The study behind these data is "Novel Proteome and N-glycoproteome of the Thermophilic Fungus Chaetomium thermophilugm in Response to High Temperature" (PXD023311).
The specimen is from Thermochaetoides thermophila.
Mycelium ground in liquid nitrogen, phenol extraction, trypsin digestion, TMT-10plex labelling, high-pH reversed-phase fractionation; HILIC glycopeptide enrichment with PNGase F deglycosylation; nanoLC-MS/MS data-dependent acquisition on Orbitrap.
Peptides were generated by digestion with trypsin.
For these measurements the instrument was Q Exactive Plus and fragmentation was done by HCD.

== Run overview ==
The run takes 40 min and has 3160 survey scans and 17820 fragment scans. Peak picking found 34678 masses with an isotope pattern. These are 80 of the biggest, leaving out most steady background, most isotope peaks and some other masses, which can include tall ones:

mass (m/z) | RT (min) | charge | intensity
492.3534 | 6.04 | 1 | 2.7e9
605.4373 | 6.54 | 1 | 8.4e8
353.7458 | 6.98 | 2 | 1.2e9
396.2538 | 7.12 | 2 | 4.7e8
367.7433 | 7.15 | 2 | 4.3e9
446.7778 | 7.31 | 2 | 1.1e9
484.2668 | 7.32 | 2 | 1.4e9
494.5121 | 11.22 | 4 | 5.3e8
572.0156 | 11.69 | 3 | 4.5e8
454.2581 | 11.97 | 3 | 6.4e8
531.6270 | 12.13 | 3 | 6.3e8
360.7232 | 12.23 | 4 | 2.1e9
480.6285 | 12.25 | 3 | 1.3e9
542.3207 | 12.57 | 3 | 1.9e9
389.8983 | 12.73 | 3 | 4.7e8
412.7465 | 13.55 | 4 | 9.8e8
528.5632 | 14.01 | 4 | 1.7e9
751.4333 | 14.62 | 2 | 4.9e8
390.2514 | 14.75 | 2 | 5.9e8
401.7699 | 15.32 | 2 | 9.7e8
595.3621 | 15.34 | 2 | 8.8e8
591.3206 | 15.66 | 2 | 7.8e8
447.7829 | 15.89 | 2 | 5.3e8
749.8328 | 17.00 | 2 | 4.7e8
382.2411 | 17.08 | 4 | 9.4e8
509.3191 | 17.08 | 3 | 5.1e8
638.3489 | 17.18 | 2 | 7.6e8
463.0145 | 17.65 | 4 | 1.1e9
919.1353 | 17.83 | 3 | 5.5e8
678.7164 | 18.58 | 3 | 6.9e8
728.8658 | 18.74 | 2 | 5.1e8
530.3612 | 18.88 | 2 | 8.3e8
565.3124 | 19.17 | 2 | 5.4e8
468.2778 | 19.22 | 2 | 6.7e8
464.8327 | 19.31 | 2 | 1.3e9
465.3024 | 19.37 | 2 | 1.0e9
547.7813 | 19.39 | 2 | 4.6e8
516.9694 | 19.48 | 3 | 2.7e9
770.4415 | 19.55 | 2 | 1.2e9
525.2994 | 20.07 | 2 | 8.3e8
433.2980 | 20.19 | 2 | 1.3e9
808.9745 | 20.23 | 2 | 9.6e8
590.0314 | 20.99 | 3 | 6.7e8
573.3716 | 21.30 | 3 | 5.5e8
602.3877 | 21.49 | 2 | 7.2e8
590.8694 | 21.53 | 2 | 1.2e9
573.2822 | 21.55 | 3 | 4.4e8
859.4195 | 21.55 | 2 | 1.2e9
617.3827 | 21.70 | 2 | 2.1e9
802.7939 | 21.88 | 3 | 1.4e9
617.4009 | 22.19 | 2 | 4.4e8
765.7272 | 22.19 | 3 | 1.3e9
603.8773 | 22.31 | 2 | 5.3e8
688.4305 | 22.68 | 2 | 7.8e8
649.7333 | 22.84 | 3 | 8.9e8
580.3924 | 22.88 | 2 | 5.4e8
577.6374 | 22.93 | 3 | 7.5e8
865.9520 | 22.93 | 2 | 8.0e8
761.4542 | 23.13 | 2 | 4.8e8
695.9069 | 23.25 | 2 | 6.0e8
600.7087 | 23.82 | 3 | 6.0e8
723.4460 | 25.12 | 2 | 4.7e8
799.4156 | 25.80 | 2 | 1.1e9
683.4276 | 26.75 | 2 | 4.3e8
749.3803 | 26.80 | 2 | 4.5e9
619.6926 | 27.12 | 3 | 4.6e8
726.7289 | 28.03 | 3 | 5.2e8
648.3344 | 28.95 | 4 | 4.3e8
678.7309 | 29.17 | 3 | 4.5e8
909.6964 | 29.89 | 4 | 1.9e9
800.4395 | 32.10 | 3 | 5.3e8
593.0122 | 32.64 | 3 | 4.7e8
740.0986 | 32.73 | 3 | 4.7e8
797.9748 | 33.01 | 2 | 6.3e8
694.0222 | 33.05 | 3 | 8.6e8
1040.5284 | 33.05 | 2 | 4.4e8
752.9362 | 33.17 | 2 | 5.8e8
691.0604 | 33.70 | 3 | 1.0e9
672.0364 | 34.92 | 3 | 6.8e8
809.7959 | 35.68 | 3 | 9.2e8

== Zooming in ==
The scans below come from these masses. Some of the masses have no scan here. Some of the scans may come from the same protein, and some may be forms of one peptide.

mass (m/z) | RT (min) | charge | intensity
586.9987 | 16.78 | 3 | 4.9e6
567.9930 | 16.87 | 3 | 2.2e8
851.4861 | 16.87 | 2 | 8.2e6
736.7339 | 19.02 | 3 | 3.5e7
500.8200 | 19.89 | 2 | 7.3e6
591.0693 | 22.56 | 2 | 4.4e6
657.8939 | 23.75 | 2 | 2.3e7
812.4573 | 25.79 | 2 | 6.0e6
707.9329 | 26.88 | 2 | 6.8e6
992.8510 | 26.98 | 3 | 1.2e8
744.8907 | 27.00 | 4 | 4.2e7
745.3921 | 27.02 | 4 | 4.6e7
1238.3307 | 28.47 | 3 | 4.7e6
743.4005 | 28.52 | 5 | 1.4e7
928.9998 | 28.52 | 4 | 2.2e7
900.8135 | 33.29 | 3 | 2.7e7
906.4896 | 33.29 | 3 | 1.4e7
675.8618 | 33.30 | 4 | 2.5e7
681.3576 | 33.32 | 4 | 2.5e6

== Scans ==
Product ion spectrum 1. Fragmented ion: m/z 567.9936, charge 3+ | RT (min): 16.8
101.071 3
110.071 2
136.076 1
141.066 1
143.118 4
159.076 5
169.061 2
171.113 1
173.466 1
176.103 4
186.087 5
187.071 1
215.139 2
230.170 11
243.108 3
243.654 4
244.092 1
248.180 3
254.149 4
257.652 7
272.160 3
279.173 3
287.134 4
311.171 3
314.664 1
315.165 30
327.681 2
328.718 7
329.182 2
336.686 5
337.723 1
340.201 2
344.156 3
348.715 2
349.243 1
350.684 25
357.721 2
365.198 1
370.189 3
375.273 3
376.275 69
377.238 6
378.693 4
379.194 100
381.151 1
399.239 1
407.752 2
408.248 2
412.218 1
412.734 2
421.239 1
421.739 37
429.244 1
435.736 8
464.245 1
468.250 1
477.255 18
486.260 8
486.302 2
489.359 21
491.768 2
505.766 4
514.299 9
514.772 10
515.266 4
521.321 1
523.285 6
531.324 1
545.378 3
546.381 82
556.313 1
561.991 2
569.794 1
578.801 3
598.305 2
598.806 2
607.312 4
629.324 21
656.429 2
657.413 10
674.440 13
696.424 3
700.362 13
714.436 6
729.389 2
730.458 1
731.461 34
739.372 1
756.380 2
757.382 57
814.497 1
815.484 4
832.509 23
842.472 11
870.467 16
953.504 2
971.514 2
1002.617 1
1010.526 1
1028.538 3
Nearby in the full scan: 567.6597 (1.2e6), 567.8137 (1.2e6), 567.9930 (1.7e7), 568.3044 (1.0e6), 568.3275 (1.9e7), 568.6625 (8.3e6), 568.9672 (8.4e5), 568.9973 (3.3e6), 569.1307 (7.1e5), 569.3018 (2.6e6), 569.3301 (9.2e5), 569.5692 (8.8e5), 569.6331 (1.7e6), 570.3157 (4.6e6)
Proposed peptide: (tmt)-FHDAGITGQGIK(tmt), high
Fragment ions: 376.275 -> y1, 489.359 -> y2, 546.381 -> y3, 674.440 -> y4, 337.723 -> y4(2+), 731.461 -> y5, 832.509 -> y6, 1002.617 -> y8, 377.238 -> b1, 514.299 -> b2, 257.652 -> b2(2+), 629.324 -> b3, 315.165 -> b3(2+), 700.362 -> b4, 350.684 -> b4(2+), 757.382 -> b5, 379.194 -> b5(2+), 870.467 -> b6, 435.736 -> b6(2+), 971.514 -> b7, 486.260 -> b7(2+), 1028.538 -> b8, 514.772 -> b8(2+), 578.801 -> b9(2+), 607.312 -> b10(2+), 656.429 -> y4-H2O, 657.413 -> y4-NH3, 714.436 -> y5-NH3, 357.721 -> y5-NH3(2+), 814.497 -> y6-H2O, 815.484 -> y6-NH3, 407.752 -> y6-H2O(2+), 408.248 -> y6-NH3(2+), 739.372 -> b5-H2O, 370.189 -> b5-H2O(2+), 953.504 -> b7-H2O, 477.255 -> b7-H2O(2+), 1010.526 -> b8-H2O, 505.766 -> b8-H2O(2+), 569.794 -> b9-H2O(2+), 598.305 -> b10-H2O(2+), 349.243 -> a1, 486.302 -> a2, 729.389 -> a5, 842.472 -> a6, 561.991 -> precursor-H2O(3+), 141.066 -> internal TG-H2O, 143.118 -> internal GI-CO, 159.076 -> internal TG, 171.113 -> internal GI, 186.087 -> internal GQ, 187.071 -> internal DA, 215.139 -> internal IT, 243.108 -> internal GQG, 244.092 -> internal DAG, 254.149 -> internal GIT-H2O, 272.160 -> internal GIT, 287.134 -> internal TGQ, 329.182 -> internal GITG, 344.156 -> internal TGQG, 381.151 -> internal HDAG, 101.071 -> Imm-Q, 110.071 -> Imm-H, 230.170 -> cleaved tag, 598.806 -> b10-H2O(2+) iso1

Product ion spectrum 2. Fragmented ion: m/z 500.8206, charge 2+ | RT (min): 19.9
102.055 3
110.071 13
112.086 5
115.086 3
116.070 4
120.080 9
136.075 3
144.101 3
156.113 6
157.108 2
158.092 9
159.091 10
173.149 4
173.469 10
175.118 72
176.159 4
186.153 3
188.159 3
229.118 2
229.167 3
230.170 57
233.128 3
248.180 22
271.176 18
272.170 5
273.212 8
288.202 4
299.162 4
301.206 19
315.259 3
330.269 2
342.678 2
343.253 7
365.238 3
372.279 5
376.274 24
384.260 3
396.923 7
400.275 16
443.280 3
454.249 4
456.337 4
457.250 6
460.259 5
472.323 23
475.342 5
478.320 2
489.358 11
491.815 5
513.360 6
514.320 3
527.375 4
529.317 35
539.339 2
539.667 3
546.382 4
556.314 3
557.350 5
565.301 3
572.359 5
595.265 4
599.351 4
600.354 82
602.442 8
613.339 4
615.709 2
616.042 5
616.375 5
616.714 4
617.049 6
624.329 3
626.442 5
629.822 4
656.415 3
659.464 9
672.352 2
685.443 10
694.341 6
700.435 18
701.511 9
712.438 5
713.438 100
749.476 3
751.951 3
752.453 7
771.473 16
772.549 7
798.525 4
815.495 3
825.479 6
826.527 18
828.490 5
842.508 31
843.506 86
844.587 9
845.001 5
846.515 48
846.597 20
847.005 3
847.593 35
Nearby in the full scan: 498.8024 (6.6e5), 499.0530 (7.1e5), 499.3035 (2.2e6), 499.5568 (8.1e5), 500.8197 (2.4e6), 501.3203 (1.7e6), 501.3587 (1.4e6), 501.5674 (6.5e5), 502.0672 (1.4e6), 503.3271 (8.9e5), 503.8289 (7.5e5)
Proposed peptide: (tmt)-AVEALIR, medium
Fragment ions: 175.118 -> y1, 288.202 -> y2, 472.323 -> y4, 700.435 -> y6, 301.206 -> b1, 400.275 -> b2, 529.317 -> b3, 600.354 -> b4, 713.438 -> b5, 826.527 -> b6, 157.108 -> y1-H2O, 158.092 -> y1-NH3, 271.176 -> y2-NH3, 384.260 -> y3-NH3, 273.212 -> a1, 372.279 -> a2, 572.359 -> a4, 685.443 -> a5, 798.525 -> a6, 491.815 -> precursor-H2O(2+), 102.055 -> Imm-E, 112.086 -> Imm-R-NH3, 230.170 -> cleaved tag

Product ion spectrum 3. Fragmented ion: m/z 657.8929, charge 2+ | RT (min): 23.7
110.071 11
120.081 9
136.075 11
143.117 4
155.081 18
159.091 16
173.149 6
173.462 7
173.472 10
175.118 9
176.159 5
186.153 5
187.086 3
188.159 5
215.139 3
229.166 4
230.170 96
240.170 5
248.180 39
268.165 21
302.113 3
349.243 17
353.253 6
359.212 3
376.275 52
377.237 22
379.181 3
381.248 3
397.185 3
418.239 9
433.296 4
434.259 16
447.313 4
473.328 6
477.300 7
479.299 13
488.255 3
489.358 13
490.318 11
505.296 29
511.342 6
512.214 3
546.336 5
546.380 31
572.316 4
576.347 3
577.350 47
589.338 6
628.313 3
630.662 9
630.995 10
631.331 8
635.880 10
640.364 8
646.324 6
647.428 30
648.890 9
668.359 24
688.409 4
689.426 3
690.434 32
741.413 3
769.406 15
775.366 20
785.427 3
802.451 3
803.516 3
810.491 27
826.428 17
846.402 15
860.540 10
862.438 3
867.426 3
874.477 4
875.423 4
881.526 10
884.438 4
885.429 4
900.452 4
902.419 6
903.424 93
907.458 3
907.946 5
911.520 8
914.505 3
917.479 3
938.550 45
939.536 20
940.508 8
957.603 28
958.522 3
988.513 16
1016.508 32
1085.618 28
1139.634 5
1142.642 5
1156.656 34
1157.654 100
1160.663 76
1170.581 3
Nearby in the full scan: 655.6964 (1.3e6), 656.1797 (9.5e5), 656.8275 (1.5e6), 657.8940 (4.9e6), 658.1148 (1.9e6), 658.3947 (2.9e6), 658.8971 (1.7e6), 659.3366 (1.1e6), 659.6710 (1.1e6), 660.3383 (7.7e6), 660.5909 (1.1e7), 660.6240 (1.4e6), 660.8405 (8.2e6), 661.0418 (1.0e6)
Proposed peptide: (tmt)-FGAYTGLK(tmt), high
Fragment ions: 376.275 -> y1, 489.358 -> y2, 546.380 -> y3, 647.428 -> y4, 810.491 -> y5, 881.526 -> y6, 938.550 -> y7, 377.237 -> b1, 434.259 -> b2, 505.296 -> b3, 668.359 -> b4, 769.406 -> b5, 826.428 -> b6, 349.243 -> a1, 477.300 -> a3, 640.364 -> a4, 741.413 -> a5, 648.890 -> precursor-H2O(2+), 120.081 -> Imm-F, 136.075 -> Imm-Y, 230.170 -> cleaved tag
Likely interfering peptide: (tmt)-EEGTEAGIPGIISNK(tmt)/3 at m/z 658.37, with 488.255 -> b2, 490.318 -> y2, 577.350 -> y3, 646.324 -> b4, 690.434 -> y4, 775.366 -> b5, 803.516 -> y5, 846.402 -> b6, 860.540 -> y6, 903.424 -> b7, 1016.508 -> b8, 1170.581 -> b10

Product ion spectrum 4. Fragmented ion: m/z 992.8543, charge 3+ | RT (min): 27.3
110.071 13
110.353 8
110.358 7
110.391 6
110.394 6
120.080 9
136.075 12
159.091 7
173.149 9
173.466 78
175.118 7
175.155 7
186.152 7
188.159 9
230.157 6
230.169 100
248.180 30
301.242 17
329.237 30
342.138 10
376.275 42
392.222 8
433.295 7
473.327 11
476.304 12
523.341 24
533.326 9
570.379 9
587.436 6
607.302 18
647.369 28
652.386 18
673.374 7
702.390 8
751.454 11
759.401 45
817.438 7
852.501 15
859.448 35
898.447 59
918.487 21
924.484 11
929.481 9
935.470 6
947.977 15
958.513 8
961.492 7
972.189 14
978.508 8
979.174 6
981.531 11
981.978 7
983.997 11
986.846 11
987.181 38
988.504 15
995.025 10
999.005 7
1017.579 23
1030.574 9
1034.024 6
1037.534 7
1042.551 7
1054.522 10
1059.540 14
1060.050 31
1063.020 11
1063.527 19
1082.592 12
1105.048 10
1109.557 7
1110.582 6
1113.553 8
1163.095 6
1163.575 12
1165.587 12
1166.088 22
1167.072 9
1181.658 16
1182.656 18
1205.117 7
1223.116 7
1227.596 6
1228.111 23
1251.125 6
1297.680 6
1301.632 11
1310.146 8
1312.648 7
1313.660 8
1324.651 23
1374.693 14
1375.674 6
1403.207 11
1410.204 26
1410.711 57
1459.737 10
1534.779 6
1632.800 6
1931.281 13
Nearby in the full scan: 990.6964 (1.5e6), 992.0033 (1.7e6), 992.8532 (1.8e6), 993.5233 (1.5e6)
Proposed peptide: (tmt)-VFGNPDEK(tmt)GDYDVTETVEFK(tmt), high
Fragment ions: 376.275 -> y1, 523.341 -> y2, 652.386 -> y3, 751.454 -> y4, 852.501 -> y5, 981.531 -> y6, 1082.592 -> y7, 1181.658 -> y8, 1459.737 -> y10, 995.025 -> y13(2+), 1059.540 -> y14(2+), 1165.587 -> y16(2+), 1251.125 -> y18(2+), 1324.651 -> y19(2+), 329.237 -> b1, 476.304 -> b2, 533.326 -> b3, 647.369 -> b4, 859.448 -> b6, 988.504 -> b7, 673.374 -> b8(2+), 759.401 -> b10(2+), 898.447 -> b12(2+), 947.977 -> b13(2+), 1063.020 -> b15(2+), 1113.553 -> b16(2+), 1163.095 -> b17(2+), 1227.596 -> b18(2+), 1054.522 -> b15-NH3(2+), 1105.048 -> b16-NH3(2+), 301.242 -> a1, 986.846 -> precursor-H2O(3+), 987.181 -> precursor-NH3(3+), 120.080 -> Imm-F, 136.075 -> Imm-Y, 230.169 -> cleaved tag, 1060.050 -> y14(2+) iso1, 1063.527 -> b15(2+) iso1, 1166.088 -> y16(2+) iso1, 1182.656 -> y8 iso1

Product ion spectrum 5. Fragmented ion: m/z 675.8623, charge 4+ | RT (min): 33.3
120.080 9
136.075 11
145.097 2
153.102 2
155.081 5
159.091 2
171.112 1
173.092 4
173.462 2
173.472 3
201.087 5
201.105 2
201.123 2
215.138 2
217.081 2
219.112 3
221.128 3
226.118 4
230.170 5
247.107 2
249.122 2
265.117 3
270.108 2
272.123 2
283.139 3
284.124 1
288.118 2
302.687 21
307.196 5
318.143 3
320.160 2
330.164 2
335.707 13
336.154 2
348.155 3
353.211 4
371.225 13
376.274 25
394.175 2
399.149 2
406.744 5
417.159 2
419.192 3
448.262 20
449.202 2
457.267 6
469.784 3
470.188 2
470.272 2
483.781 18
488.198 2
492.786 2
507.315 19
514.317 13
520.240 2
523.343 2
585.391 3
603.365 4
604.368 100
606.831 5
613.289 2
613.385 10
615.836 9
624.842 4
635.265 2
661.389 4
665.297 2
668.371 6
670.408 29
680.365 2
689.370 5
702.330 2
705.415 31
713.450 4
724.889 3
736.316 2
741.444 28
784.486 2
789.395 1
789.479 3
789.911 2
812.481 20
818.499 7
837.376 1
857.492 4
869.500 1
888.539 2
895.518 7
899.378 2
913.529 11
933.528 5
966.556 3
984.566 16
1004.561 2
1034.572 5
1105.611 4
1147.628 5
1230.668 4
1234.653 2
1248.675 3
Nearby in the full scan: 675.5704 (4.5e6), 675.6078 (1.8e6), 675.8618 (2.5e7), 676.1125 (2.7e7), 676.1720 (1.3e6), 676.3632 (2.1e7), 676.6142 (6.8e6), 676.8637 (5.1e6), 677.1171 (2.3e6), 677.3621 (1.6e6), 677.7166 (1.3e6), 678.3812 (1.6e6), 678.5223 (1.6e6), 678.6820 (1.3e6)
Proposed peptide: (tmt)-LGNVGAATAYTFAEATDITPMK(tmt), high
Fragment ions: 376.274 -> y1, 507.315 -> y2, 604.368 -> y3, 302.687 -> y3(2+), 705.415 -> y4, 353.211 -> y4(2+), 818.499 -> y5, 933.528 -> y6, 1034.572 -> y7, 1105.611 -> y8, 1234.653 -> y9, 514.317 -> b3, 613.385 -> b4, 670.408 -> b5, 741.444 -> b6, 812.481 -> b7, 913.529 -> b8, 984.566 -> b9, 1147.628 -> b10, 1248.675 -> b11, 895.518 -> b8-H2O, 966.556 -> b9-H2O, 1230.668 -> b11-H2O, 585.391 -> a4, 713.450 -> a6, 784.486 -> a7, 145.097 -> internal AT-CO, 155.081 -> internal AT-H2O, 173.092 -> internal AT, 201.087 -> internal AE, 215.138 -> internal IT, 217.081 -> internal TD, 219.112 -> internal FA, 221.128 -> internal TF-CO, 247.107 -> internal YT-H2O, 249.122 -> internal TF, 265.117 -> internal YT, 270.108 -> internal ATD-H2O, 272.123 -> internal AEA, 288.118 -> internal ATD, 318.143 -> internal TAY-H2O, 320.160 -> internal TFA, 330.164 -> internal TDI, 336.154 -> internal TAY, 348.155 -> internal FAE, 417.159 -> internal EATD, 419.192 -> internal FAEA, 449.202 -> internal TFAE, 120.080 -> Imm-F, 136.075 -> Imm-Y, 230.170 -> cleaved tag

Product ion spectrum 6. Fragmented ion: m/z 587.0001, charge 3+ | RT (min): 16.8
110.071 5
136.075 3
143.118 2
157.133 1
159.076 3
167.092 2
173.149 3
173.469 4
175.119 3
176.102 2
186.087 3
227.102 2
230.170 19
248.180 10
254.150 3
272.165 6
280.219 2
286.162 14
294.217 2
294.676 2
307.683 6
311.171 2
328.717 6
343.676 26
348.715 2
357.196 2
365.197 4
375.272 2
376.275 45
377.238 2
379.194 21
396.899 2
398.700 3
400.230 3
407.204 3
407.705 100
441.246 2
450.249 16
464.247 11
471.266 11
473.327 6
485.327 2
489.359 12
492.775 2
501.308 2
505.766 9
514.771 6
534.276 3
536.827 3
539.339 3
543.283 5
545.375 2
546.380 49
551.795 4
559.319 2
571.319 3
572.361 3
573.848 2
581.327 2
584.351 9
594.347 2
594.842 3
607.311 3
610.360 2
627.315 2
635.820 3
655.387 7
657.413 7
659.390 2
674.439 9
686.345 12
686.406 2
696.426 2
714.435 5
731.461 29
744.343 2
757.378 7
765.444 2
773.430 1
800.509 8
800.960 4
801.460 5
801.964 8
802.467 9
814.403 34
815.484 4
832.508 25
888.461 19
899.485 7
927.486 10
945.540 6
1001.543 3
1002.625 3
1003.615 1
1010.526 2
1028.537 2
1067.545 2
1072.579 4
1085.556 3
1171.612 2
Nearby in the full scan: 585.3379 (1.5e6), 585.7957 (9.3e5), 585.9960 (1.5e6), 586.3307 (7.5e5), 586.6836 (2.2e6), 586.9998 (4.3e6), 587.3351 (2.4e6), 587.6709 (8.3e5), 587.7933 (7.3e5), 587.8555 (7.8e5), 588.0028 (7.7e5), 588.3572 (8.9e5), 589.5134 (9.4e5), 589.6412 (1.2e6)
Relative to scan 1, the neutral mass is about 57.02 Da heavier. Shared peaks include that scan's b1, y1, y2, y3, y4, y5 and y6. Shifted by that mass, divided by the ion's charge: that scan's b2 to 571.319, b2(2+) to 286.162, b3 to 686.345, b3(2+) to 343.676, b4 to 757.378.
Proposed peptide: (tmt)-FH(cam)DAGITGQGIK(tmt), fairly high
Fragment ions: 376.275 -> y1, 489.359 -> y2, 546.380 -> y3, 674.439 -> y4, 731.461 -> y5, 832.508 -> y6, 594.842 -> y10(2+), 396.899 -> y10(3+), 377.238 -> b1, 571.319 -> b2, 286.162 -> b2(2+), 686.345 -> b3, 343.676 -> b3(2+), 757.378 -> b4, 379.194 -> b4(2+), 814.403 -> b5, 407.705 -> b5(2+), 927.486 -> b6, 464.247 -> b6(2+), 1028.537 -> b7, 514.771 -> b7(2+), 1085.556 -> b8, 543.283 -> b8(2+), 607.311 -> b9(2+), 635.820 -> b10(2+), 657.413 -> y4-NH3, 714.435 -> y5-NH3, 815.484 -> y6-NH3, 398.700 -> b5-H2O(2+), 1010.526 -> b7-H2O, 505.766 -> b7-H2O(2+), 1067.545 -> b8-H2O, 534.276 -> b8-H2O(2+), 581.327 -> precursor-NH3(3+), 159.076 -> internal TG, 186.087 -> internal GQ, 110.071 -> Imm-H, 230.170 -> cleaved tag

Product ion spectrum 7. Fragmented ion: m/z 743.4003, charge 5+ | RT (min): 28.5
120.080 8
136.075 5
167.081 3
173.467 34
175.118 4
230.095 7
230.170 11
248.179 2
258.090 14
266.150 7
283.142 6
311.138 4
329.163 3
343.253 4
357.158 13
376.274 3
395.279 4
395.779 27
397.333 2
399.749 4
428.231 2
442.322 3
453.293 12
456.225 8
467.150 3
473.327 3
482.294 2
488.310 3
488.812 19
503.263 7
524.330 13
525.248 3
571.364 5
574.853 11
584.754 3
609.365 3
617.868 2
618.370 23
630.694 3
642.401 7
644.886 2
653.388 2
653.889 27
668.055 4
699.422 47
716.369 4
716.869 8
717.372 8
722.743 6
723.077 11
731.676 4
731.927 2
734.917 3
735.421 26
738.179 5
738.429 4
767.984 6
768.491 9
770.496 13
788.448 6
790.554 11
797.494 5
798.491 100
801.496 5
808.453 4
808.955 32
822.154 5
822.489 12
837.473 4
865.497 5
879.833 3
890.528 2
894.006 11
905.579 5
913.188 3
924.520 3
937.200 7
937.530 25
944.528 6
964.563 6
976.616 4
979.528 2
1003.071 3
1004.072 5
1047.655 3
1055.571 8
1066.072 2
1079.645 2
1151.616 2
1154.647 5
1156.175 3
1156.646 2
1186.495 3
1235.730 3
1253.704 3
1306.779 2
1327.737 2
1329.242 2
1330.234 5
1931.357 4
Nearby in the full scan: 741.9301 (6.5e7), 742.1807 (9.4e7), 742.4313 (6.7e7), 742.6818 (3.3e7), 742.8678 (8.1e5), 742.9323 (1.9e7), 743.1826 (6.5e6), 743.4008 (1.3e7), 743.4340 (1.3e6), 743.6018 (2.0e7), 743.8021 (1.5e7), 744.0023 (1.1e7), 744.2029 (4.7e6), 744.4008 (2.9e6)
Proposed peptide: (tmt)-IVEAGVPC(cam)VVSAGNDGATGIFYASTAAN(deam)GK(tmt)K(tmt), high
Fragment ions: 376.274 -> y1, 790.554 -> y3, 395.779 -> y3(2+), 905.579 -> y4, 453.293 -> y4(2+), 976.616 -> y5, 488.812 -> y5(2+), 1047.655 -> y6, 524.330 -> y6(2+), 574.853 -> y7(2+), 1235.730 -> y8, 618.370 -> y8(2+), 1306.779 -> y9, 653.889 -> y9(2+), 735.421 -> y10(2+), 808.955 -> y11(2+), 865.497 -> y12(2+), 894.006 -> y13(2+), 944.528 -> y14(2+), 1066.072 -> y17(2+), 343.253 -> b1, 442.322 -> b2, 571.364 -> b3, 642.401 -> b4, 699.422 -> b5, 798.491 -> b6, 1055.571 -> b8, 1154.647 -> b9, 1253.704 -> b10, 609.365 -> y8-H2O(2+), 644.886 -> y9-H2O(2+), 770.496 -> a6, 230.095 -> internal PC(cam)-CO, 258.090 -> internal PC(cam), 283.142 -> internal FY-CO, 311.138 -> internal FY, 357.158 -> internal VPC(cam), 456.225 -> internal VPC(cam)V, 120.080 -> Imm-F, 136.075 -> Imm-Y, 230.170 -> cleaved tag

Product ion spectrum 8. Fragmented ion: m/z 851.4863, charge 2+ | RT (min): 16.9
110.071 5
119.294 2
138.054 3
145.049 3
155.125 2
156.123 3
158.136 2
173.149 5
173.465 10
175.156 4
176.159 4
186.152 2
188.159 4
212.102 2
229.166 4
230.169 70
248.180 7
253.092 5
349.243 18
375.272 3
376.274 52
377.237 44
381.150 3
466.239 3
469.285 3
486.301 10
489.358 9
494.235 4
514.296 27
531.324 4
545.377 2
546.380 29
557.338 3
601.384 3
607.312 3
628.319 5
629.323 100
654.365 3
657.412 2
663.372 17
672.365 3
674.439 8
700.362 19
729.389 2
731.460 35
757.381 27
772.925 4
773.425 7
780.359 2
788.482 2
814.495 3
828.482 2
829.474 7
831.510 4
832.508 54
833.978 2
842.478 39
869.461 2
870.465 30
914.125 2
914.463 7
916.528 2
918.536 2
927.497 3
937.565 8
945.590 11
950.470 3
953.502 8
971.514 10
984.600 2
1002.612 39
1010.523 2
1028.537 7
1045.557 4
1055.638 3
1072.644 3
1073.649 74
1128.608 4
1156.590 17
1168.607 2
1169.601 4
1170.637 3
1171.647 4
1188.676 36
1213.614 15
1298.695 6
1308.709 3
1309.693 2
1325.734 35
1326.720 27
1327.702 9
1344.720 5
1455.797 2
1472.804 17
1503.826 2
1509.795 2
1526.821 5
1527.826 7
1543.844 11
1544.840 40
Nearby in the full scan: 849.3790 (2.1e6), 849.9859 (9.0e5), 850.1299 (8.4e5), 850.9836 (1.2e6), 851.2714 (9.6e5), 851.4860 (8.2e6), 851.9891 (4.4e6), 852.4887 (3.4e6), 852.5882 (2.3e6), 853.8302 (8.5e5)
The same neutral mass as scan 1, in a different charge state and at about the same time. Shared peaks include scan 1's b10(2+), y1, y2, y3, y4, y5, y6 and y8.
Proposed peptide: (tmt)-FHDAGITGQGIK(tmt), high
Fragment ions: 376.274 -> y1, 489.358 -> y2, 546.380 -> y3, 674.439 -> y4, 731.460 -> y5, 832.508 -> y6, 945.590 -> y7, 1002.612 -> y8, 1073.649 -> y9, 1188.676 -> y10, 1325.734 -> y11, 663.372 -> y11(2+), 377.237 -> b1, 514.296 -> b2, 629.323 -> b3, 700.362 -> b4, 757.381 -> b5, 870.465 -> b6, 971.514 -> b7, 1028.537 -> b8, 1156.590 -> b9, 1213.614 -> b10, 607.312 -> b10(2+), 657.412 -> y4-NH3, 814.495 -> y6-H2O, 984.600 -> y8-H2O, 1055.638 -> y9-H2O, 1171.647 -> y10-NH3, 654.365 -> y11-H2O(2+), 953.502 -> b7-H2O, 1010.523 -> b8-H2O, 349.243 -> a1, 486.301 -> a2, 672.365 -> a4, 729.389 -> a5, 842.478 -> precursor-H2O(2+), 253.092 -> internal HD, 381.150 -> internal HDAG, 110.071 -> Imm-H, 230.169 -> cleaved tag

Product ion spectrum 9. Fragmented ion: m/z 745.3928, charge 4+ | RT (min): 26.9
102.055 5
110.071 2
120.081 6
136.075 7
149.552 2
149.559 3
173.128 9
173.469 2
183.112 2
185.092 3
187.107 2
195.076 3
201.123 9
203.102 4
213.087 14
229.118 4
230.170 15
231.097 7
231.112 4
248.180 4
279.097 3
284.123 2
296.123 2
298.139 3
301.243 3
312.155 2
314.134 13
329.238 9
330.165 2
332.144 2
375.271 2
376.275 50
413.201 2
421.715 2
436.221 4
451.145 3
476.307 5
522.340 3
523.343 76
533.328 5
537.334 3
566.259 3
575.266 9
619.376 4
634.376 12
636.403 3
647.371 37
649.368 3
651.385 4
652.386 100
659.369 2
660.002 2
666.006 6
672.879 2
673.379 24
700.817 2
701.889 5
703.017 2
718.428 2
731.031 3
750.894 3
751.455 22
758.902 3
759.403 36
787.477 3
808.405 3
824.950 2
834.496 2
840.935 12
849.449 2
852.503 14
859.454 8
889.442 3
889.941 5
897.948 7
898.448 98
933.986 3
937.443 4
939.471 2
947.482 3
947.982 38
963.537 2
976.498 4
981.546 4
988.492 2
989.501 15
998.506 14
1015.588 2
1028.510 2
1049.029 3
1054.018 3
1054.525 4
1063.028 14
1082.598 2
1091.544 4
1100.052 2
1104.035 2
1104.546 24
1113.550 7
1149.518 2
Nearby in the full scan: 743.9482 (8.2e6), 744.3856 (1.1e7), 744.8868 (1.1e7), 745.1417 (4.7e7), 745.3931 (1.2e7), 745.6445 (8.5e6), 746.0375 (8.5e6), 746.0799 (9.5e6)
Proposed peptide: (tmt)-VFGNPDEK(tmt)GDYDVTETVEFK(tmt) as its M+2 isotope, high
Fragment ions: 376.275 -> y1, 523.343 -> y2, 652.386 -> y3, 751.455 -> y4, 852.503 -> y5, 981.546 -> y6, 1082.598 -> y7, 329.238 -> b1, 476.307 -> b2, 533.328 -> b3, 647.371 -> b4, 859.454 -> b6, 988.492 -> b7, 673.379 -> b8(2+), 701.889 -> b9(2+), 759.403 -> b10(2+), 840.935 -> b11(2+), 898.448 -> b12(2+), 947.982 -> b13(2+), 998.506 -> b14(2+), 1063.028 -> b15(2+), 1113.550 -> b16(2+), 634.376 -> y3-H2O, 834.496 -> y5-H2O, 963.537 -> y6-H2O, 750.894 -> b10-NH3(2+), 889.442 -> b12-H2O(2+), 889.941 -> b12-NH3(2+), 939.471 -> b13-NH3(2+), 989.501 -> b14-H2O(2+), 1054.018 -> b15-H2O(2+), 1104.546 -> b16-H2O(2+), 301.243 -> a1, 619.376 -> a4, 173.128 -> internal VT-CO, 183.112 -> internal VT-H2O, 185.092 -> internal PD-CO, 201.123 -> internal VT, 203.102 -> internal TE-CO, 213.087 -> internal PD, 229.118 -> internal VE, 231.097 -> internal TE, 279.097 -> internal DY, 312.155 -> internal VTE-H2O, 314.134 -> internal TET-H2O, 330.165 -> internal VTE, 332.144 -> internal TET, 451.145 -> internal GDYD, 102.055 -> Imm-E, 120.081 -> Imm-F, 136.075 -> Imm-Y, 230.170 -> cleaved tag, 1054.525 -> b15-H2O(2+) iso1

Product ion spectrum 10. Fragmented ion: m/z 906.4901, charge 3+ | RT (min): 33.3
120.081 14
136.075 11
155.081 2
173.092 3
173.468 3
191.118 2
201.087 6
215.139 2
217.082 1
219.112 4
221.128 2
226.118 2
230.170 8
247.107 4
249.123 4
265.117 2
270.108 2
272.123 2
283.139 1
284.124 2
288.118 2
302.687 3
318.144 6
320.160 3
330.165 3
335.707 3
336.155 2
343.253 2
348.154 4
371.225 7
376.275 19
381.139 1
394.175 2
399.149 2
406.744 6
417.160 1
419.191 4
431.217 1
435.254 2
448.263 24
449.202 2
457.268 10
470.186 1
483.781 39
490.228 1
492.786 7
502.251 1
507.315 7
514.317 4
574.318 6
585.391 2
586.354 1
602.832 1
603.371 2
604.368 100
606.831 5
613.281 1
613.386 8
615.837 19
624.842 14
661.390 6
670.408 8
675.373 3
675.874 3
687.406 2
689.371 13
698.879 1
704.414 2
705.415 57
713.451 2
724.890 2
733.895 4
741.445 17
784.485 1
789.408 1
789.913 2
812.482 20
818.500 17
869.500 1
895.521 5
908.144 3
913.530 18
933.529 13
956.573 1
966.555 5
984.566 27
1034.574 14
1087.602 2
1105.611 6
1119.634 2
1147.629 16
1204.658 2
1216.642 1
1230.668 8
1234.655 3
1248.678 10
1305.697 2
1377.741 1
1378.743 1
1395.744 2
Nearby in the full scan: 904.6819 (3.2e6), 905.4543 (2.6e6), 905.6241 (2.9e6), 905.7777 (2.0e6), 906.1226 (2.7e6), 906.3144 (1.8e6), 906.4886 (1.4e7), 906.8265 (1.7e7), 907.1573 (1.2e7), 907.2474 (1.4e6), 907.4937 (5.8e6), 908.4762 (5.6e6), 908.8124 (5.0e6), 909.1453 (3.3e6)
Proposed peptide: (tmt)-LGNVGAATAYTFAEATDITPM(ox)K(tmt) as its M+1 isotope, fairly high
Fragment ions: 376.275 -> y1, 343.253 -> b1, 514.317 -> b3, 613.386 -> b4, 670.408 -> b5, 741.445 -> b6, 812.482 -> b7, 913.530 -> b8, 984.566 -> b9, 1147.629 -> b10, 1248.678 -> b11, 1395.744 -> b12, 895.521 -> b8-H2O, 966.555 -> b9-H2O, 1230.668 -> b11-H2O, 1377.741 -> b12-H2O, 585.391 -> a4, 713.451 -> a6, 784.485 -> a7, 956.573 -> a9, 1119.634 -> a10, 270.108 -> internal ATD-H2O, 272.123 -> internal AEA, 288.118 -> internal ATD, 318.144 -> internal TAY-H2O, 320.160 -> internal TFA, 330.165 -> internal TDI, 336.155 -> internal TAY, 348.154 -> internal FAE, 417.160 -> internal EATD, 419.191 -> internal FAEA, 449.202 -> internal TFAE, 120.081 -> Imm-F, 136.075 -> Imm-Y, 230.170 -> cleaved tag, 1378.743 -> b12-H2O iso1

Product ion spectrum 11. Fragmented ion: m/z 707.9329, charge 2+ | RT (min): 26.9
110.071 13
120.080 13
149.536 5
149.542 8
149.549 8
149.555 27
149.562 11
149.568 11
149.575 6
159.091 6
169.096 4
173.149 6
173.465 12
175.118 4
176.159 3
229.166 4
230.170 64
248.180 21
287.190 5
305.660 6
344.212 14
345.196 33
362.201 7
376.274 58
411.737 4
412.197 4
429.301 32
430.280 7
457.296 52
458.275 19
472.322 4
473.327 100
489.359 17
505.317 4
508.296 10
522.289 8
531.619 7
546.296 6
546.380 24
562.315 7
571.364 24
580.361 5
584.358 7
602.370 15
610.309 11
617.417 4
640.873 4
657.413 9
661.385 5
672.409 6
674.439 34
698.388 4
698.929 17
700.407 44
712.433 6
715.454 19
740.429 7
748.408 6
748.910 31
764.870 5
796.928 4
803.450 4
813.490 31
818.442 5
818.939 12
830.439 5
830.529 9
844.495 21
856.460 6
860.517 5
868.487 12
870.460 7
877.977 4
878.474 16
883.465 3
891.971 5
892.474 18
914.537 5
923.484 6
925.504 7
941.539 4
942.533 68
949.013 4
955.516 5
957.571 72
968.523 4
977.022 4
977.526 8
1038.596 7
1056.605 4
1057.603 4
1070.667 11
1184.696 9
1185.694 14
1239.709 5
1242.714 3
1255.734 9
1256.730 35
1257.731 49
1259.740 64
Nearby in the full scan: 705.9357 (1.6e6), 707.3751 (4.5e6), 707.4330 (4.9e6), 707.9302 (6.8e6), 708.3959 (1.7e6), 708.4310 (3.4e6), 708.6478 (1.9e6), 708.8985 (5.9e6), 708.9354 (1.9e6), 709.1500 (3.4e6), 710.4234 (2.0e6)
Proposed peptide: (tmt)-DLLELEPK(tmt), high
Fragment ions: 376.274 -> y1, 473.327 -> y2, 602.370 -> y3, 715.454 -> y4, 844.495 -> y5, 957.571 -> y6, 1070.667 -> y7, 345.196 -> b1, 571.364 -> b3, 700.407 -> b4, 813.490 -> b5, 942.533 -> b6, 584.358 -> y3-H2O, 672.409 -> a4, 914.537 -> a6, 698.929 -> precursor-H2O(2+), 230.170 -> cleaved tag
Likely interfering peptide: (tmt)-GGLPWQGLK(tmt)/2 at m/z 707.43, with 344.212 -> b2, 457.296 -> b3, 489.359 -> y2, 546.380 -> y3, 674.439 -> y4, 740.429 -> b5, 860.517 -> y5, 868.487 -> b6, 925.504 -> b7, 1038.596 -> b8

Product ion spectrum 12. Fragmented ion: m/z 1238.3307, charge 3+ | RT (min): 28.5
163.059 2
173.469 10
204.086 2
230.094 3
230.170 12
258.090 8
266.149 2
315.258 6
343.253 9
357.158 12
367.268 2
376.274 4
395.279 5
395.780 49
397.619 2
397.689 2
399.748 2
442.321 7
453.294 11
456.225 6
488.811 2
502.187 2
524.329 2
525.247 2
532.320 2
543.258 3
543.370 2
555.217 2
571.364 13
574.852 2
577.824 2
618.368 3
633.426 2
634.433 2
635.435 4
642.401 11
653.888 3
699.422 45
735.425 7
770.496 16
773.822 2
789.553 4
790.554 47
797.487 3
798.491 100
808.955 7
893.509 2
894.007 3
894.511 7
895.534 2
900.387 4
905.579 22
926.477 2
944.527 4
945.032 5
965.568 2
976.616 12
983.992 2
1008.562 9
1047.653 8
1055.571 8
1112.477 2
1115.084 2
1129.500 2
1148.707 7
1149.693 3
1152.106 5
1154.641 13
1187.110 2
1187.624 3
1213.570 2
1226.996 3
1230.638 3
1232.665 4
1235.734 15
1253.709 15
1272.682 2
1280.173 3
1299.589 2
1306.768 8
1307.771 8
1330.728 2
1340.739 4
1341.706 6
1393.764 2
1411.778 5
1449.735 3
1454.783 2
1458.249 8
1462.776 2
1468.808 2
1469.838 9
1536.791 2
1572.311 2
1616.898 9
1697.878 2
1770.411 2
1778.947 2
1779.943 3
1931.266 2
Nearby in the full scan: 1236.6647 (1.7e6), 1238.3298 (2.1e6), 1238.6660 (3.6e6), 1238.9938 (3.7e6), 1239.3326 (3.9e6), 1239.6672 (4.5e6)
Same neutral mass as scan 7, in a different charge state and at about the same time. Shared peaks include scan 7's y8, y8(2+), y9, y9(2+), y10(2+), y11(2+), y13(2+) and y14(2+).
Proposed peptide: (tmt)-IVEAGVPC(cam)VVSAGNDGATGIFYASTAAN(deam)GK(tmt)K(tmt), high
Fragment ions: 376.274 -> y1, 367.268 -> y2(2+), 790.554 -> y3, 395.780 -> y3(2+), 905.579 -> y4, 453.294 -> y4(2+), 976.616 -> y5, 488.811 -> y5(2+), 1047.653 -> y6, 524.329 -> y6(2+), 1148.707 -> y7, 574.852 -> y7(2+), 1235.734 -> y8, 618.368 -> y8(2+), 1306.768 -> y9, 653.888 -> y9(2+), 1469.838 -> y10, 735.425 -> y10(2+), 1616.898 -> y11, 808.955 -> y11(2+), 894.007 -> y13(2+), 944.527 -> y14(2+), 1008.562 -> y16(2+), 1230.638 -> y21(2+), 1280.173 -> y22(2+), 1458.249 -> y25(2+), 343.253 -> b1, 442.321 -> b2, 571.364 -> b3, 642.401 -> b4, 699.422 -> b5, 798.491 -> b6, 1055.571 -> b8, 1154.641 -> b9, 1253.709 -> b10, 1340.739 -> b11, 1411.778 -> b12, 1468.808 -> b13, 1697.878 -> b15, 1449.735 -> y25-NH3(2+), 1393.764 -> b12-H2O, 315.258 -> a1, 543.370 -> a3, 770.496 -> a6, 230.094 -> internal PC(cam)-CO, 258.090 -> internal PC(cam), 357.158 -> internal VPC(cam), 456.225 -> internal VPC(cam)V, 543.258 -> internal PC(cam)VVS, 230.170 -> cleaved tag, 894.511 -> y13(2+) iso1, 945.032 -> y14(2+) iso1, 1307.771 -> y9 iso1

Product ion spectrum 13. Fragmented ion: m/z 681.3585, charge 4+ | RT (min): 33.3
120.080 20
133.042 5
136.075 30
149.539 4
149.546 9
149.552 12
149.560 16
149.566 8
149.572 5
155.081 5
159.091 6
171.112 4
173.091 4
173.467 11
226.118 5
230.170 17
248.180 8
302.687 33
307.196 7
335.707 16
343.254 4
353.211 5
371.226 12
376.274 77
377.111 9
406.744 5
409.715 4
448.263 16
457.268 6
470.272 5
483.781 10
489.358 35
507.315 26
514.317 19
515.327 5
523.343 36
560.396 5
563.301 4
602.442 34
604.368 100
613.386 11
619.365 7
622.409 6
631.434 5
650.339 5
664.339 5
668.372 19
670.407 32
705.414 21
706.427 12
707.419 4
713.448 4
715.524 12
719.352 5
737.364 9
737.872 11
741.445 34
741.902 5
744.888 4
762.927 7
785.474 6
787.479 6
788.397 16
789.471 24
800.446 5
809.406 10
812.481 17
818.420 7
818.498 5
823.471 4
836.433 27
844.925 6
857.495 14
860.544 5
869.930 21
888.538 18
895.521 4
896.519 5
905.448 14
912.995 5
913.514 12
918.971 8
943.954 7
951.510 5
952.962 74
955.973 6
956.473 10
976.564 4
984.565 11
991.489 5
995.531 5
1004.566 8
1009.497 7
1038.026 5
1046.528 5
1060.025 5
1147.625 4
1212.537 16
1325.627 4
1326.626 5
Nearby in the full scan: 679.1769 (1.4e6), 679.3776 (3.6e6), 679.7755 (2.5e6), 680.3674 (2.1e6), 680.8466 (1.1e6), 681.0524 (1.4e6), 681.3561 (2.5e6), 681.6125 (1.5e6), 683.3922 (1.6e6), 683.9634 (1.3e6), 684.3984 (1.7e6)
Relative to scan 5, this peptide measures about 21.98 Da heavier. The peaks in common include scan 5's b10, y1, y2, y3, y3(2+), y4, y4(2+) and y5.
Proposed peptide: (tmt)-LGNVGAATAYTFAEATDITPMK(tmt) + a sodium ion in place of a proton (+21.982 Da) (site open), fairly high
Fragment ions: 376.274 -> y1, 507.315 -> y2, 604.368 -> y3, 302.687 -> y3(2+), 705.414 -> y4, 353.211 -> y4(2+), 818.498 -> y5, 664.339 -> y10(2+), 737.872 -> y11(2+), 788.397 -> y12(2+), 869.930 -> y13(2+), 905.448 -> y14(2+), 955.973 -> y15(2+), 991.489 -> y16(2+), 343.254 -> b1, 514.317 -> b3, 613.386 -> b4, 670.407 -> b5, 741.445 -> b6, 812.481 -> b7, 984.565 -> b9, 1147.625 -> b10, 895.521 -> b8-H2O, 713.448 -> a6, 155.081 -> internal AT-H2O, 173.091 -> internal AT, 120.080 -> Imm-F, 136.075 -> Imm-Y, 230.170 -> cleaved tag, 896.519 -> b8-H2O iso1, 956.473 -> y15(2+) iso1

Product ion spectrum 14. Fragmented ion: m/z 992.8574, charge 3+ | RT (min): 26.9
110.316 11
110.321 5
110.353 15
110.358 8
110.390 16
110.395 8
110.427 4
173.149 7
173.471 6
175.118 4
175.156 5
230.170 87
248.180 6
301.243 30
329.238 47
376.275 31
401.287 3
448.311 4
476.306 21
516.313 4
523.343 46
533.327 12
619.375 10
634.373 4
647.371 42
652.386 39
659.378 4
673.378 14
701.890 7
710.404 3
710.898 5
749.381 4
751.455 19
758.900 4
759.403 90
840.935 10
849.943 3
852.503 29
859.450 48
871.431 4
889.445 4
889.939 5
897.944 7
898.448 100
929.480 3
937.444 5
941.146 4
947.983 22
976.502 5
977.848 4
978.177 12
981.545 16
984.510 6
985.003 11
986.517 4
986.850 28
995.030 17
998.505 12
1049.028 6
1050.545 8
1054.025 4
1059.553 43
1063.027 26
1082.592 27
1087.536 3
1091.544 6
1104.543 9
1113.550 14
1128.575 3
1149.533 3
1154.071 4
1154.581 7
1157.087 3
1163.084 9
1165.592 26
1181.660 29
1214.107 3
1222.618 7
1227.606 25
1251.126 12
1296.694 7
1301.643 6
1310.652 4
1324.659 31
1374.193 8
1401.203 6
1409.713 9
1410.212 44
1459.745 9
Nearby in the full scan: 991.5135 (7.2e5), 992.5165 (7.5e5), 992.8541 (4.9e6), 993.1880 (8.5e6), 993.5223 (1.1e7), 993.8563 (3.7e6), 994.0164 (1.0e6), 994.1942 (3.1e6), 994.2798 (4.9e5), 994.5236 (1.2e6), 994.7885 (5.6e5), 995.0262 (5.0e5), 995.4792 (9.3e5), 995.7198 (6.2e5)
Same precursor as scan 4 and at about the same time. Shared peaks include that scan's y7, y8, y10, y13(2+), y14(2+), y16(2+), y18(2+) and y19(2+).
Proposed peptide: (tmt)-VFGNPDEK(tmt)GDYDVTETVEFK(tmt), fairly high
Fragment ions: 376.275 -> y1, 523.343 -> y2, 652.386 -> y3, 751.455 -> y4, 852.503 -> y5, 981.545 -> y6, 1082.592 -> y7, 1181.660 -> y8, 1296.694 -> y9, 1459.745 -> y10, 995.030 -> y13(2+), 1059.553 -> y14(2+), 1165.592 -> y16(2+), 1222.618 -> y17(2+), 1251.126 -> y18(2+), 1324.659 -> y19(2+), 329.238 -> b1, 476.306 -> b2, 533.327 -> b3, 647.371 -> b4, 859.450 -> b6, 673.378 -> b8(2+), 701.890 -> b9(2+), 759.403 -> b10(2+), 840.935 -> b11(2+), 898.448 -> b12(2+), 947.983 -> b13(2+), 998.505 -> b14(2+), 1063.027 -> b15(2+), 1113.550 -> b16(2+), 1163.084 -> b17(2+), 1227.606 -> b18(2+), 634.373 -> y3-H2O, 986.517 -> y13-NH3(2+), 1050.545 -> y14-H2O(2+), 1157.087 -> y16-NH3(2+), 1214.107 -> y17-NH3(2+), 889.445 -> b12-H2O(2+), 889.939 -> b12-NH3(2+), 1054.025 -> b15-H2O(2+), 1104.543 -> b16-H2O(2+), 1154.071 -> b17-H2O(2+), 1154.581 -> b17-NH3(2+), 301.243 -> a1, 448.311 -> a2, 619.375 -> a4, 986.850 -> precursor-H2O(3+), 871.431 -> internal PDEK(tmt)GD, 230.170 -> cleaved tag

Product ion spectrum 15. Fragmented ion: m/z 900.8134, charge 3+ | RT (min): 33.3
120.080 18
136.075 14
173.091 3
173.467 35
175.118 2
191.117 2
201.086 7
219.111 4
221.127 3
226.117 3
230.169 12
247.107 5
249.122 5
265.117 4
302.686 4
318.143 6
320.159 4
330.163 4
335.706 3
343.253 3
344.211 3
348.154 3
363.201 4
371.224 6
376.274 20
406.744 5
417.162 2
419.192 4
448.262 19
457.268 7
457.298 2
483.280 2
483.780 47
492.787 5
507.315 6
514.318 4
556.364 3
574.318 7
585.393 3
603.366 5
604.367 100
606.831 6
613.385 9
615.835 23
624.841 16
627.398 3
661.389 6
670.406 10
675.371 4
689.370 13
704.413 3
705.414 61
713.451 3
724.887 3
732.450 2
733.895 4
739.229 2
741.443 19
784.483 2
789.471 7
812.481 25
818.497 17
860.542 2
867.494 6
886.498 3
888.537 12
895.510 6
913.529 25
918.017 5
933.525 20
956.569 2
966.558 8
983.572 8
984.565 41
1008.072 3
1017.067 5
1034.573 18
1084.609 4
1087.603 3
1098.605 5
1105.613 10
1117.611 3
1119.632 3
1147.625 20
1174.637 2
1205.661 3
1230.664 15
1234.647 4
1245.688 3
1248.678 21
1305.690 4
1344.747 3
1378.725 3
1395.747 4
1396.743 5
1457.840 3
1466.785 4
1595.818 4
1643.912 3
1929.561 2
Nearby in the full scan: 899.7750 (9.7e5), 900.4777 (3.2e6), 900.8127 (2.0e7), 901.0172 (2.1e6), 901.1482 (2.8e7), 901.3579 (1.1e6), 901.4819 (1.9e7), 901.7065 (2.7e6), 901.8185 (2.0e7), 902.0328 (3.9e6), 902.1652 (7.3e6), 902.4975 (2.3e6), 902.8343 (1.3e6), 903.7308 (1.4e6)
Same neutral mass as scan 5, in a different charge state and at about the same time. The peaks in common include scan 5's y3, y3(2+), y4, y5, y6, y7, y8 and y9.
Proposed peptide: (tmt)-LGNVGAATAYTFAEATDITPMK(tmt), high
Fragment ions: 376.274 -> y1, 507.315 -> y2, 604.367 -> y3, 302.686 -> y3(2+), 705.414 -> y4, 818.497 -> y5, 933.525 -> y6, 1034.573 -> y7, 1105.613 -> y8, 1234.647 -> y9, 1305.690 -> y10, 343.253 -> b1, 514.318 -> b3, 613.385 -> b4, 670.406 -> b5, 741.443 -> b6, 812.481 -> b7, 913.529 -> b8, 984.565 -> b9, 1147.625 -> b10, 1248.678 -> b11, 1395.747 -> b12, 1466.785 -> b13, 1595.818 -> b14, 1087.603 -> y8-H2O, 895.510 -> b8-H2O, 966.558 -> b9-H2O, 1230.664 -> b11-H2O, 1378.725 -> b12-NH3, 585.393 -> a4, 713.451 -> a6, 784.483 -> a7, 956.569 -> a9, 1119.632 -> a10, 173.091 -> internal AT, 191.117 -> internal FA-CO, 201.086 -> internal AE, 219.111 -> internal FA, 221.127 -> internal TF-CO, 247.107 -> internal YT-H2O, 249.122 -> internal TF, 265.117 -> internal YT, 320.159 -> internal TFA, 330.163 -> internal TDI, 348.154 -> internal FAE, 417.162 -> internal EATD, 419.192 -> internal FAEA, 120.080 -> Imm-F, 136.075 -> Imm-Y, 230.169 -> cleaved tag, 1396.743 -> b12 iso1

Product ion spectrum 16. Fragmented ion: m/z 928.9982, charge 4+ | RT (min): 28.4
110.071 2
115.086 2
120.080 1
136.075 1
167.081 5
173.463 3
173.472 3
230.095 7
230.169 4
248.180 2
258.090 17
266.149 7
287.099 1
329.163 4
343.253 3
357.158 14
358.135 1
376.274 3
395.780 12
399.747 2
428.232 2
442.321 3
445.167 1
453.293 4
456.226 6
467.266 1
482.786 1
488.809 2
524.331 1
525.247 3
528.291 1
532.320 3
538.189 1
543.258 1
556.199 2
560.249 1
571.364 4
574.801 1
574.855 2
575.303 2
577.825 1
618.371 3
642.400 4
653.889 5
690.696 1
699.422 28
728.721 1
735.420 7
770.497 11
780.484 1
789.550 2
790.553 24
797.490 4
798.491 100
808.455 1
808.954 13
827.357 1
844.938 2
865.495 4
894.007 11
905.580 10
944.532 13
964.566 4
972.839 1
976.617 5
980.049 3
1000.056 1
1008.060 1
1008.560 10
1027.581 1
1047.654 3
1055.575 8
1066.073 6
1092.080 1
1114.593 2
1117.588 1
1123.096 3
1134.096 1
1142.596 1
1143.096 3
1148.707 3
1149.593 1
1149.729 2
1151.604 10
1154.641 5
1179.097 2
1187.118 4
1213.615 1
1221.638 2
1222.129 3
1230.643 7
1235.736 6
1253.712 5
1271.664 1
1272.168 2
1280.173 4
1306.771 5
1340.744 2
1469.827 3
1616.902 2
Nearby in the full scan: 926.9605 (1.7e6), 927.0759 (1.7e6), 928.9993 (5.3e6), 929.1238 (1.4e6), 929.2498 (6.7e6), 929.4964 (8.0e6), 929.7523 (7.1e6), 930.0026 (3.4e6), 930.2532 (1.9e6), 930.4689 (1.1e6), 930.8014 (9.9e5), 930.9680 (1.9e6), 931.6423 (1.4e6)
The same neutral mass as scan 7, in a different charge state and at about the same time. Shared peaks include that scan's y9, y9(2+), y10(2+), y11(2+), y12(2+), y13(2+), y14(2+) and y17(2+).
Proposed peptide: (tmt)-IVEAGVPC(cam)VVSAGNDGATGIFYASTAAN(deam)GK(tmt)K(tmt), high
Fragment ions: 376.274 -> y1, 790.553 -> y3, 395.780 -> y3(2+), 905.580 -> y4, 453.293 -> y4(2+), 976.617 -> y5, 488.809 -> y5(2+), 1047.654 -> y6, 524.331 -> y6(2+), 1148.707 -> y7, 574.855 -> y7(2+), 1235.736 -> y8, 618.371 -> y8(2+), 1306.771 -> y9, 653.889 -> y9(2+), 1469.827 -> y10, 735.420 -> y10(2+), 1616.902 -> y11, 808.954 -> y11(2+), 865.495 -> y12(2+), 894.007 -> y13(2+), 944.532 -> y14(2+), 980.049 -> y15(2+), 1008.560 -> y16(2+), 1066.073 -> y17(2+), 1123.096 -> y18(2+), 1151.604 -> y19(2+), 1187.118 -> y20(2+), 1230.643 -> y21(2+), 1280.173 -> y22(2+), 343.253 -> b1, 442.321 -> b2, 571.364 -> b3, 642.400 -> b4, 699.422 -> b5, 798.491 -> b6, 1055.575 -> b8, 1154.641 -> b9, 1253.712 -> b10, 1340.744 -> b11, 1142.596 -> y19-H2O(2+), 1143.096 -> y19-NH3(2+), 1221.638 -> y21-H2O(2+), 1222.129 -> y21-NH3(2+), 1271.664 -> y22-NH3(2+), 780.484 -> b6-H2O, 770.497 -> a6, 1027.581 -> a8, 230.095 -> internal PC(cam)-CO, 258.090 -> internal PC(cam), 287.099 -> internal GND, 357.158 -> internal VPC(cam), 358.135 -> internal AGND, 456.226 -> internal VPC(cam)V, 543.258 -> internal PC(cam)VVS, 120.080 -> Imm-F, 136.075 -> Imm-Y, 230.169 -> cleaved tag, 1272.168 -> y22-NH3(2+) iso1

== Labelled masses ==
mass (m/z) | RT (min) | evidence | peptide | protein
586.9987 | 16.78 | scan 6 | (tmt)-FH(cam)DAGITGQGIK(tmt) | Serine-type endopeptidase-like protein (G0S8P3)
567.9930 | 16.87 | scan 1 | (tmt)-FHDAGITGQGIK(tmt) | Serine-type endopeptidase-like protein (G0S8P3)
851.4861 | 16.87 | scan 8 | (tmt)-FHDAGITGQGIK(tmt) | Serine-type endopeptidase-like protein (G0S8P3)
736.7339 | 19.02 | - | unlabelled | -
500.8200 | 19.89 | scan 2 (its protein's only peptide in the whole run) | (tmt)-AVEALIR (uncertain) | Uncharacterized protein (G0SDL9), if the peptide is right (rests on one peptide)
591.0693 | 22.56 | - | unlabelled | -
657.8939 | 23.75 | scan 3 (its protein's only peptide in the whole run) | (tmt)-FGAYTGLK(tmt) | Putative transport protein (G0SBB7) (rests on one peptide)
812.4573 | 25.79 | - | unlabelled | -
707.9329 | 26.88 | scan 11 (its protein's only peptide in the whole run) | (tmt)-DLLELEPK(tmt) | Uncharacterized protein (G0SDM1) (rests on one peptide)
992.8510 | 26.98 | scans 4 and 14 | (tmt)-VFGNPDEK(tmt)GDYDVTETVEFK(tmt) | Serine-type endopeptidase-like protein (G0S8P3)
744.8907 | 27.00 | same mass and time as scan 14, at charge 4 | (tmt)-VFGNPDEK(tmt)GDYDVTETVEFK(tmt) | Serine-type endopeptidase-like protein (G0S8P3)
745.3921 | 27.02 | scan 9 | (tmt)-VFGNPDEK(tmt)GDYDVTETVEFK(tmt) as its M+2 isotope | Serine-type endopeptidase-like protein (G0S8P3)
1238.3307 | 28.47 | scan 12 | (tmt)-IVEAGVPC(cam)VVSAGNDGATGIFYASTAAN(deam)GK(tmt)K(tmt) | Serine-type endopeptidase-like protein (G0S8P3)
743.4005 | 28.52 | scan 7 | (tmt)-IVEAGVPC(cam)VVSAGNDGATGIFYASTAAN(deam)GK(tmt)K(tmt) | Serine-type endopeptidase-like protein (G0S8P3)
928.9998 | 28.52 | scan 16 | (tmt)-IVEAGVPC(cam)VVSAGNDGATGIFYASTAAN(deam)GK(tmt)K(tmt) | Serine-type endopeptidase-like protein (G0S8P3)
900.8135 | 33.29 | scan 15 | (tmt)-LGNVGAATAYTFAEATDITPMK(tmt) | Serine-type endopeptidase-like protein (G0S8P3)
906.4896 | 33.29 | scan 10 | (tmt)-LGNVGAATAYTFAEATDITPM(ox)K(tmt) as its M+1 isotope | Serine-type endopeptidase-like protein (G0S8P3)
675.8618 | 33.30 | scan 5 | (tmt)-LGNVGAATAYTFAEATDITPMK(tmt) | Serine-type endopeptidase-like protein (G0S8P3)
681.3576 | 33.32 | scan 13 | (tmt)-LGNVGAATAYTFAEATDITPMK(tmt) and a sodium ion in place of a proton (+21.982 Da), position not fixed by the fragments | Serine-type endopeptidase-like protein (G0S8P3)

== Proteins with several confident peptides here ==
- Scans 1, 4, 5, 6, 7, 8, 9, 10, 12, 13, 14, 15 and 16: 4 peptides of Serine-type endopeptidase-like protein (CTHT_0039850, G0S8P3, Chaetomium thermophilum). These scans cover residues 145-156, 292-322, 641-662 and 869-888 of its 919 residues.